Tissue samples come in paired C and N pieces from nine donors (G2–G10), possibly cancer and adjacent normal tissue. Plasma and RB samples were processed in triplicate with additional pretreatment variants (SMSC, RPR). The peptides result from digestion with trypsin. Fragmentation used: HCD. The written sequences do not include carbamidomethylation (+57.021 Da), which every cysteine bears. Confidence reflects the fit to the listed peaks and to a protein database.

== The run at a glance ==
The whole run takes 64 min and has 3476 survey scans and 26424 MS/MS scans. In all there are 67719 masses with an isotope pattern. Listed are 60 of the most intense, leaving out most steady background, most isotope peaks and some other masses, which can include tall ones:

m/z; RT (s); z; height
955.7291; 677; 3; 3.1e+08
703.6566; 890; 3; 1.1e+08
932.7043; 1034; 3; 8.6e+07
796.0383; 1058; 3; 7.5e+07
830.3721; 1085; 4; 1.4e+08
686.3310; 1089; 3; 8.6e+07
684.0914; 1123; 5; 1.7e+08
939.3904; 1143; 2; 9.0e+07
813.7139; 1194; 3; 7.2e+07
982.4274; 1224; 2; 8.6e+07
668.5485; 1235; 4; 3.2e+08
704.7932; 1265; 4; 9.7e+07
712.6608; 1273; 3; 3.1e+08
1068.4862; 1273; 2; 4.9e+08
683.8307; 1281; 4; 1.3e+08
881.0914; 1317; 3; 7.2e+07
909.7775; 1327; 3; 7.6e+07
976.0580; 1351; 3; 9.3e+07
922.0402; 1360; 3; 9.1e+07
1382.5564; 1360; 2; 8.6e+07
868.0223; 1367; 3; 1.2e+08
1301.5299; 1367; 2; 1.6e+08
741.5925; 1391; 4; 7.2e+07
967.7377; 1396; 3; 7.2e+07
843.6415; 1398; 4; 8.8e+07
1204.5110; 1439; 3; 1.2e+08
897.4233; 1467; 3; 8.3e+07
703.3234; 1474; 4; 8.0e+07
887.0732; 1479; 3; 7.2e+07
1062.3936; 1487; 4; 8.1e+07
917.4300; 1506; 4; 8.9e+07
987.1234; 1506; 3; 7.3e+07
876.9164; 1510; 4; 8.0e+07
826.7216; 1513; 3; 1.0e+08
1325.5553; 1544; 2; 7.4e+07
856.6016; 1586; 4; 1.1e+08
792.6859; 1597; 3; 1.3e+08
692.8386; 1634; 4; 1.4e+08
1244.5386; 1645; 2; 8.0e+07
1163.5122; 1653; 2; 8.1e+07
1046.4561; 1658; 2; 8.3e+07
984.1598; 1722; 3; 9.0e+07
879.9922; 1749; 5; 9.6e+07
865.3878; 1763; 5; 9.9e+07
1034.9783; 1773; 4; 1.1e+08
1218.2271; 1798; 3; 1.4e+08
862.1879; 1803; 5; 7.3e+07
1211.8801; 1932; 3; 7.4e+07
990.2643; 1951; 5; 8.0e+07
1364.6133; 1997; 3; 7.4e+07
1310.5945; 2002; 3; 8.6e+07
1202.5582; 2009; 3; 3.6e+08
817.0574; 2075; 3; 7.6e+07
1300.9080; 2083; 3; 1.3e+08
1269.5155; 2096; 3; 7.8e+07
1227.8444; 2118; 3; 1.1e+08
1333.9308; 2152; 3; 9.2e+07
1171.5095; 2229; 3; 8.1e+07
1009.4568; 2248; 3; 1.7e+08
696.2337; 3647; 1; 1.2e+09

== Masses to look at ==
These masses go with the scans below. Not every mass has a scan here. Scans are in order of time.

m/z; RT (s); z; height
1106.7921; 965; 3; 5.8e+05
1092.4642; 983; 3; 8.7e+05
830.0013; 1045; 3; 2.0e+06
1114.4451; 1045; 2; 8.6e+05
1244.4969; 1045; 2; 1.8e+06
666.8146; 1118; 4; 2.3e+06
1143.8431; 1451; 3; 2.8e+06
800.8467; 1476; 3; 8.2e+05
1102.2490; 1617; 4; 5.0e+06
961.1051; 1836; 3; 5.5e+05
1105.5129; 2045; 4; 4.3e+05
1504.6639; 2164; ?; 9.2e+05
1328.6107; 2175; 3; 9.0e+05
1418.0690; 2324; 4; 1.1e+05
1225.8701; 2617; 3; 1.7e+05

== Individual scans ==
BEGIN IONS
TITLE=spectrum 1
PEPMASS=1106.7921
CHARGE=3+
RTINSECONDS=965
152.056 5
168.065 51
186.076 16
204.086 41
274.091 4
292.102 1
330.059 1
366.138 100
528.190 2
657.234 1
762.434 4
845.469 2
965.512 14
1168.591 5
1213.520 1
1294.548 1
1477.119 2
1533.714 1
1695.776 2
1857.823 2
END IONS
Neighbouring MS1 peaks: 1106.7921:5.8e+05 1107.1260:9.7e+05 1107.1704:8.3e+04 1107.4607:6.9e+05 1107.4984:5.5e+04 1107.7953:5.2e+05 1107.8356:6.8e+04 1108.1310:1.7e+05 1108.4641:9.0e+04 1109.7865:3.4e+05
What each peak is: nothing assigned
Peptide: no confident match

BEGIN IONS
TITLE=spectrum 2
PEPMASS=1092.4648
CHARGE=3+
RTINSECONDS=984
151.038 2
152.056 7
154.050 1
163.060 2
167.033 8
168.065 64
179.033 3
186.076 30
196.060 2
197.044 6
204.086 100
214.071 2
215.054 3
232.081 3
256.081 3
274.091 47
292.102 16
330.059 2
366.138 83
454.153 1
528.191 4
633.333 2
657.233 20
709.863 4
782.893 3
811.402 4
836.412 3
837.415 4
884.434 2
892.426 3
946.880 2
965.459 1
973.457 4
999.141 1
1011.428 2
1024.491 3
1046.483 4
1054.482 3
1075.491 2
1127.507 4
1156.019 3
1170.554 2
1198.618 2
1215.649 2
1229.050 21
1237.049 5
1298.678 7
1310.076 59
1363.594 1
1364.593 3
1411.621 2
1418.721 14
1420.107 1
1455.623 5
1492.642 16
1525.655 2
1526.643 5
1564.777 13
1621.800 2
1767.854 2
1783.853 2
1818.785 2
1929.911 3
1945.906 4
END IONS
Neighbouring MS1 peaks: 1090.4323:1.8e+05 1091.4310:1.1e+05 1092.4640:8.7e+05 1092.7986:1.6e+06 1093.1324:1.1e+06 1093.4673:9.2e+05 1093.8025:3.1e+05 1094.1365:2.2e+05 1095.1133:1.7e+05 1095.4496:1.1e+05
What each peak is: nothing assigned
Peptide: no confident match

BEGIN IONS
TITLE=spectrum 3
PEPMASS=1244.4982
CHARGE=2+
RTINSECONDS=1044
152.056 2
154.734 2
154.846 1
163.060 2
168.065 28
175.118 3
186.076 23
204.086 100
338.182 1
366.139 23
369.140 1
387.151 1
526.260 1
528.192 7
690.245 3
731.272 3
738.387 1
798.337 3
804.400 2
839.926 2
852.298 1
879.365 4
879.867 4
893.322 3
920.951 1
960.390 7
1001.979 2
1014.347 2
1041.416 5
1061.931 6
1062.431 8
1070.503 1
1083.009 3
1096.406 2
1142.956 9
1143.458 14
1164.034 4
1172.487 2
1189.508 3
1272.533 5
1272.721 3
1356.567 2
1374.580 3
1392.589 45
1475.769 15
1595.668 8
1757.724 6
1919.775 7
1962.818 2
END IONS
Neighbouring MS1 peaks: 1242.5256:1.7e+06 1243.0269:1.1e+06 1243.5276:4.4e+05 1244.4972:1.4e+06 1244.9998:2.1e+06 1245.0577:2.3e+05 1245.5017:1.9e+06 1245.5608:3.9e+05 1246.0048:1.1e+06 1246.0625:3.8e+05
What each peak is: ox HexNAc-2H2O 168.065 | y1 175.118 | ox HexNAc-H2O 186.076 | ox HexNAc 204.086 | y2 338.182 | ox HexHexNAc 366.139 | b3-H2O 369.140 | b3 387.151 | y4 526.260 | ox Hex2HexNAc 528.192 | Y2++ 798.337 | Y3++ 879.365 | Y3++ isotope 879.867 | Y4++ 960.390 | Y5++ 1041.416 | Y0 1189.508 | Y1 1392.589 | Y2 1595.668 | Y3 1757.724 | Y4 1919.775
Peptide: EEQYN[+1298.4760]STYR
How sure: good

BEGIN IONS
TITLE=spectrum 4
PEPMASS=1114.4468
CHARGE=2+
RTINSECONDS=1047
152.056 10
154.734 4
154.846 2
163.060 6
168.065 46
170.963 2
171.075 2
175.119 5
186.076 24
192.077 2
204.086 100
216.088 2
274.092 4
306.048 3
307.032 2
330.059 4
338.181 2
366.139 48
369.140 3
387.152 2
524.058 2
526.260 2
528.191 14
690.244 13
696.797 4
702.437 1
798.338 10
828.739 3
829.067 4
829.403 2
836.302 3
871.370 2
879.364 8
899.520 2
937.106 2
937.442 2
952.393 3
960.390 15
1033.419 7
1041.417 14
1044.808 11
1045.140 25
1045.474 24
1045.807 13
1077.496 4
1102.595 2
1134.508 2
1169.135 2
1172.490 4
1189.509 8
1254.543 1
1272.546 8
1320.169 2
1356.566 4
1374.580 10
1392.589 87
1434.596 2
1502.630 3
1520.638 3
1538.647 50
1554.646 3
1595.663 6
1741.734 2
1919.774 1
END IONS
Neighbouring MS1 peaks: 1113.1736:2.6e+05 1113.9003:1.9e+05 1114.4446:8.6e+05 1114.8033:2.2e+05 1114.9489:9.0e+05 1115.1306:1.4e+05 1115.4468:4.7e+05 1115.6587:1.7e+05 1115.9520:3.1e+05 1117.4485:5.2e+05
What each peak is: ox HexNAc-2H2O 168.065 | y1 175.119 | ox HexNAc-H2O 186.076 | ox HexNAc 204.086 | y2 338.181 | ox HexHexNAc 366.139 | b3-H2O 369.140 | b3 387.152 | y4 526.260 | ox Hex2HexNAc 528.191 | Y1++ 696.797 | Y2++ 798.338 | Y2+Fuc++ 871.370 | Y3++ 879.364 | Y4++ 960.390 | Y5++ 1041.417 | Y0 1189.509 | Y1 1392.589 | Y1+Fuc 1538.647 | Y2 1595.663 | Y2+Fuc 1741.734 | Y4 1919.774
Peptide: EEQYNSTYR with an N-glycan of about 1038 Da, composition not settled
How sure: good

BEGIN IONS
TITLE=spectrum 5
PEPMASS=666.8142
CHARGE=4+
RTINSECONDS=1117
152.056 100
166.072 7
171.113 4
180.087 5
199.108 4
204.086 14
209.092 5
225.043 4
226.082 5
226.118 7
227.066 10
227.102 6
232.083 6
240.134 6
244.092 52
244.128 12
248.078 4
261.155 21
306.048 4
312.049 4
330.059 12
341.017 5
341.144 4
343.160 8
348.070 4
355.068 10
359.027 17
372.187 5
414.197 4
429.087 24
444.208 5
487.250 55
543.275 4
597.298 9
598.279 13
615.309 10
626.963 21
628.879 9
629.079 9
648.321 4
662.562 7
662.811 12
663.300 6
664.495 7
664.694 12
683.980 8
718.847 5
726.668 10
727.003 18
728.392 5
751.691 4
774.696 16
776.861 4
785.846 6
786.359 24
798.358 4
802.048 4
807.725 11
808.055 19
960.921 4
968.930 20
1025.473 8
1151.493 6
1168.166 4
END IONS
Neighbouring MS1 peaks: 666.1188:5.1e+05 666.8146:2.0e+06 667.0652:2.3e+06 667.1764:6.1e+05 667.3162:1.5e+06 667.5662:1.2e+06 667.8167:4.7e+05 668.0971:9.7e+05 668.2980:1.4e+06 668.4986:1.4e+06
What each peak is: int VA 171.113 | int PT 199.108 | int PE-H2O 209.092 | b2-H2O 226.082 | int QP 226.118 | b2-NH3 227.066 | int PE 227.102 | b2 244.092 | y4++ 244.128 | y2 261.155 | int PEN 341.144 | b3 343.160 | y3-H2O 372.187 | b4 414.197 | int AEKD 444.208 | y4 487.250 | y5-H2O 597.298 | y5-NH3 598.279 | y5 615.309 | y16+++ 626.963 | precursor-NH3++++ 662.562 | precursor-NH3++++ isotope 662.811 | b18+++ 683.980 | b19+++ 726.668 | b19+++ isotope 727.003 | y6 728.392 | y20+++ 774.696 | y13++ 776.861 | b7 786.359 | y21+++ 807.725 | y21+++ isotope 808.055 | b17++ 968.930 | b18++ 1025.473
Peptide: DQVAEKDPTQHKEDEGEIQPENK
How sure: good

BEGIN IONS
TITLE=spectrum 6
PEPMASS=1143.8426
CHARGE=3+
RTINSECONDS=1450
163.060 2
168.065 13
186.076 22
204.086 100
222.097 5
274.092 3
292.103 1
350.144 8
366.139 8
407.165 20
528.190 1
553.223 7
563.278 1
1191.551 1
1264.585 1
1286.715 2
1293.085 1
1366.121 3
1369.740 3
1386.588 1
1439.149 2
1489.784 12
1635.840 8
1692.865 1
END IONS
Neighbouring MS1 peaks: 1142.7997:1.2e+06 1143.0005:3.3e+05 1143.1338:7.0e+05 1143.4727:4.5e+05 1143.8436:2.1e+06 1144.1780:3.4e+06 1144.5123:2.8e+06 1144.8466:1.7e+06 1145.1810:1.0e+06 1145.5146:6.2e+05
What each peak is: nothing assigned
Peptide: no confident match

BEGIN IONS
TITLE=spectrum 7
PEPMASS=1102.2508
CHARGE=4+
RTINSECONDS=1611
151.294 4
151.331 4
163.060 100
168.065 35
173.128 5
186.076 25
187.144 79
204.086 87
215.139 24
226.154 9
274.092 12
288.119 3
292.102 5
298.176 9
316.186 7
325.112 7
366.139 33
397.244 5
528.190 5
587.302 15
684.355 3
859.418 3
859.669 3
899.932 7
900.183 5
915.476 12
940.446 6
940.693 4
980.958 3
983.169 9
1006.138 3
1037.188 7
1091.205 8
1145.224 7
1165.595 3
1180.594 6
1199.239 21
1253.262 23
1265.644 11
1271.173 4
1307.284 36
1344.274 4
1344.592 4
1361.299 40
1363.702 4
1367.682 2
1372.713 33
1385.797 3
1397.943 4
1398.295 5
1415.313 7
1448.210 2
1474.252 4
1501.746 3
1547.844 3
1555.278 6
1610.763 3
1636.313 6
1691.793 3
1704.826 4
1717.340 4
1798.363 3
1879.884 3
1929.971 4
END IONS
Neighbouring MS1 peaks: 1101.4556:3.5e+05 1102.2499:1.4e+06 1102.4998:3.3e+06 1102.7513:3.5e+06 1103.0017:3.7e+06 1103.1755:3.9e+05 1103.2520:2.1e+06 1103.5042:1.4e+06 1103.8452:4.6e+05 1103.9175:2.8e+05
What each peak is: nothing assigned
Peptide: unknown

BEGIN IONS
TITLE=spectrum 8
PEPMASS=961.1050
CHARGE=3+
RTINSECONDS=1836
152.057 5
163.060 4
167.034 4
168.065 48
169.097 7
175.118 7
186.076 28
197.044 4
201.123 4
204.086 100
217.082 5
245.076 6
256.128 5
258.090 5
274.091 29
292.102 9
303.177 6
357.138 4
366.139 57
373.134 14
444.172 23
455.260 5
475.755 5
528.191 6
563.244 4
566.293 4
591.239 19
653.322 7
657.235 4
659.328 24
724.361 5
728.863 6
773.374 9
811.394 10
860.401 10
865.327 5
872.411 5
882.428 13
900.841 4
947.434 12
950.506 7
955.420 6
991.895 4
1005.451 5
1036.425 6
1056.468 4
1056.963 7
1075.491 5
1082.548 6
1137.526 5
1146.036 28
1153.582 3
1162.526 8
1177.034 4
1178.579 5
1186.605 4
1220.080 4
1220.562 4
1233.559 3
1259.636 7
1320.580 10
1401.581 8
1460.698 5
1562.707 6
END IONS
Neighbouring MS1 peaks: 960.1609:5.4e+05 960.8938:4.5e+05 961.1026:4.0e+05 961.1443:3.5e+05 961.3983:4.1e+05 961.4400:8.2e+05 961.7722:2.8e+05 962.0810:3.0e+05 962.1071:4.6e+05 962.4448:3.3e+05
What each peak is: y1 175.118 | a2 217.082 | b2 245.076 | y2 303.177 | b3 373.134 | b4 444.172 | a5 563.244 | b5 591.239 | y5 659.328 | y6 773.374 | y7 860.401 | b8 872.411 | y8 947.434 | precursor-NH3+++ 955.420 | y19++ 1005.451 | y9 1075.491 | y22-NH3++ 1137.526 | y22++ 1146.036 | y10 1162.526 | y11 1233.559 | y14 1562.707
Peptide: DEQAFPALSSSSVNQSASQSSNPCVQR
How sure: firm

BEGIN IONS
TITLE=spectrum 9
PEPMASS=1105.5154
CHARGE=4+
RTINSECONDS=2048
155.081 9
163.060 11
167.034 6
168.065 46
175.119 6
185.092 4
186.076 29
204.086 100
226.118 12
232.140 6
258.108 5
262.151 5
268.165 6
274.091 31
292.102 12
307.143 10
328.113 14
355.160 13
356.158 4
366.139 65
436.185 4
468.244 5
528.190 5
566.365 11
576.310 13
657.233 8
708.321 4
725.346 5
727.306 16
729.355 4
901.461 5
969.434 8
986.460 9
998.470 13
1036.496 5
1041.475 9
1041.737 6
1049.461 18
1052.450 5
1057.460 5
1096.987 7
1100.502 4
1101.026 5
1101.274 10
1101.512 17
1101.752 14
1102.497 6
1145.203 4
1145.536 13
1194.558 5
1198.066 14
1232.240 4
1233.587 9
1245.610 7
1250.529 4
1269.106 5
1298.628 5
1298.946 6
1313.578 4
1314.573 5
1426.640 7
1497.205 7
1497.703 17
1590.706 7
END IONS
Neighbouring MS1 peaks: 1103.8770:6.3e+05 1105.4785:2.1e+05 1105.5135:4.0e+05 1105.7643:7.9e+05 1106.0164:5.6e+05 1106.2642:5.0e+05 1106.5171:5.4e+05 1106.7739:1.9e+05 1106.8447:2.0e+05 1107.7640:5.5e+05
What each peak is: y1 175.119 | b2 258.108 | y2 262.151 | int LPG 268.165 | int PDD 328.113 | b3 355.160 | int PGSN 356.158 | int PQEI 468.244 | y5 576.310 | b6-NH3 708.321 | b6 725.346 | int PQEINF 729.355 | b8-NH3 969.434 | b8 986.460 | y28+++ 998.470 | y32+++ 1145.203 | y32+++ isotope 1145.536 | y21++ 1198.066 | y34+++ 1232.240 | y22++ 1233.587 | y11 1245.610 | y23++ 1269.106 | b12 1426.640 | y28++ 1497.205 | y28++ isotope 1497.703 | y14 1590.706
Peptide: QEPQEINFPDDLPGSNTAAPVQETLHGCQPVTQEDGKESR
How sure: good

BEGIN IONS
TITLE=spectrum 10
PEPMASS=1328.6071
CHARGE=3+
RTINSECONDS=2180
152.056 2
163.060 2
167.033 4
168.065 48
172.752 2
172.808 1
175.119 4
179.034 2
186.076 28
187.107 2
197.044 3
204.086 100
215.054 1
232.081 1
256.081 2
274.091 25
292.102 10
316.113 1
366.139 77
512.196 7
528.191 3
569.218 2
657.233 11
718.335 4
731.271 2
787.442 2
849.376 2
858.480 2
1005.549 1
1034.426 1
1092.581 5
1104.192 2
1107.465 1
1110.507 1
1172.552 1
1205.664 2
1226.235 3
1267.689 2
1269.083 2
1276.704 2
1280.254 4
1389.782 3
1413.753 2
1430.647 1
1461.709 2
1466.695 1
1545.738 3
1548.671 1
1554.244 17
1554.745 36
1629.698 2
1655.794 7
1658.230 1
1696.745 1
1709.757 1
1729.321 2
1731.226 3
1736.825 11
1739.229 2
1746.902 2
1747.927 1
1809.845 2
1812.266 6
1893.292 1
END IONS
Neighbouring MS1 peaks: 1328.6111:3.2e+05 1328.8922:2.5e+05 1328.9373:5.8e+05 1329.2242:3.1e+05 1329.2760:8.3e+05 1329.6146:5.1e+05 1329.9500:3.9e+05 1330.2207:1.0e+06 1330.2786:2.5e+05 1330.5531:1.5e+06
What each peak is: b5-H2O 528.191 | y7 718.335 | y8 849.376 | b10 1034.426 | y10 1107.465 | b16 1629.698
Peptide: NQMGDSNISSP[+15.9949]GLQPSTQLSNLGSTETLEEMPSGSQDK at M+3
How sure: tentative

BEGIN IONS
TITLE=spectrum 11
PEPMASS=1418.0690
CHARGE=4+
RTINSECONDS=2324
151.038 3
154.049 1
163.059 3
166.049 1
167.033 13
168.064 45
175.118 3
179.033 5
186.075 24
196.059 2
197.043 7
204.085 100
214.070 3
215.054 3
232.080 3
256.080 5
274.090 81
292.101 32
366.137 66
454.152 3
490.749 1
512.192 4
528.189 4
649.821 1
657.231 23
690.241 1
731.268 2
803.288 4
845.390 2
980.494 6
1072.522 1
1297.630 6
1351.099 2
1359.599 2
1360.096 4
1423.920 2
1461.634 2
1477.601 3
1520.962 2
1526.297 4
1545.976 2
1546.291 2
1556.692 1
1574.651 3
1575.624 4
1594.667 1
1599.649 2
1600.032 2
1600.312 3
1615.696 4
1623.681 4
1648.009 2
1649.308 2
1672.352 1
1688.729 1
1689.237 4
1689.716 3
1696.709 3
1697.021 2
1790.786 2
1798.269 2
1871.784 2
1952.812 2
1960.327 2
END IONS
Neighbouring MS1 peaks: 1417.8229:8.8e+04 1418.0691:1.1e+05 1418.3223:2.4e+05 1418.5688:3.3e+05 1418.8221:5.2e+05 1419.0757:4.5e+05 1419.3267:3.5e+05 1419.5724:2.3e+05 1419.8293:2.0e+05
What each peak is: ox HexNAc-2H2O 168.064 | y1 175.118 | ox HexNAc-H2O 186.075 | ox HexNAc 204.085 | ox NeuAc-H2O 274.090 | ox NeuAc 292.101 | ox HexHexNAc 366.137 | ox HexHexNAcFuc 512.192 | ox Hex2HexNAc 528.189 | ox HexHexNAcNeuAc 657.231 | y6 845.390 | y9 1072.522 | y11 1297.630 | b13 1599.649 | Y1++ 1615.696 | Y1+Fuc++ 1688.729 | Y1+Fuc++ isotope 1689.237 | Y3++ 1798.269 | Y5++ 1960.327
Peptide: LCHTHGWN[+2641.9258]ETSEFMPQGAVFSCLYR
How sure: good

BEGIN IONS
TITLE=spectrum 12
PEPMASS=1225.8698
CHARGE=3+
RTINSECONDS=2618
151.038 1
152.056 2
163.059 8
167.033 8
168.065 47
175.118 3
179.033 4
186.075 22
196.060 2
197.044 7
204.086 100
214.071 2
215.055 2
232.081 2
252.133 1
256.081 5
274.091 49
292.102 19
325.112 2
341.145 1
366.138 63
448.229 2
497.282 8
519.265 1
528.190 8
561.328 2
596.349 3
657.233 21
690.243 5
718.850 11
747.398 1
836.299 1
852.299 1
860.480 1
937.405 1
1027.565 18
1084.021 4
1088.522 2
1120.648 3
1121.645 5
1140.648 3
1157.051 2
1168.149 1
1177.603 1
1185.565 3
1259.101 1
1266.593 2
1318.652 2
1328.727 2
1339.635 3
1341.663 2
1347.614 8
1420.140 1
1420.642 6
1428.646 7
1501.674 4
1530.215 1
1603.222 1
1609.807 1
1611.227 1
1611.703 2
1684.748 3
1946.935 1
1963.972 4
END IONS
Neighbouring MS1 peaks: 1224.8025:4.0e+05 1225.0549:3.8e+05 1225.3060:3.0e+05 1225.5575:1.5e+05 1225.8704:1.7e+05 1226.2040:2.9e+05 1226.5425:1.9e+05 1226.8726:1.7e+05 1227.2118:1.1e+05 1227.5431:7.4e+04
What each peak is: ox HexNAc-2H2O 168.065 | y1 175.118 | ox HexNAc-H2O 186.075 | ox HexNAc 204.086 | ox HexHexNAc 366.138 | y3 448.229 | y4 519.265 | ox Hex2HexNAc 528.190 | b8 937.405 | y9 1027.565 | Y1++ 1084.021 | y10 1140.648 | Y1+Fuc++ 1157.051 | Y2++ 1185.565 | Y3++ 1266.593 | y12 1328.727 | Y4++ 1347.614 | Y5++ 1428.646 | Y0 1963.972
Peptide: DFVNCSTLPALNLASWR carrying about 1712 Da of N-glycan of unsettled composition
How sure: good

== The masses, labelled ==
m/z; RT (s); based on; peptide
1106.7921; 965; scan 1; unknown
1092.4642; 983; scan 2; unknown
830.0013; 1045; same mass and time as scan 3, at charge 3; EEQYN[+1298.4760]STYR
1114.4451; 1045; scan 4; EEQYNSTYR plus an N-glycan near 1038 Da; its composition is open
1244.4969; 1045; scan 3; EEQYN[+1298.4760]STYR
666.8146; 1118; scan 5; DQVAEKDPTQHKEDEGEIQPENK
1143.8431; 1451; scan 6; unknown
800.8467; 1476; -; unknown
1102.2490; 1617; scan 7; unknown
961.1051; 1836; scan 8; DEQAFPALSSSSVNQSASQSSNPCVQR
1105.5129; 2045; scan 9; QEPQEINFPDDLPGSNTAAPVQETLHGCQPVTQEDGKESR
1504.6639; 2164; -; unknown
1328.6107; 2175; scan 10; NQMGDSNISSP[+15.9949]GLQPSTQLSNLGSTETLEEMPSGSQDK at M+3 (uncertain)
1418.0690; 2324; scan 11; LCHTHGWN[+2641.9258]ETSEFMPQGAVFSCLYR
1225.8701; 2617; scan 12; DFVNCSTLPALNLASWR plus an N-glycan near 1712 Da; its composition is open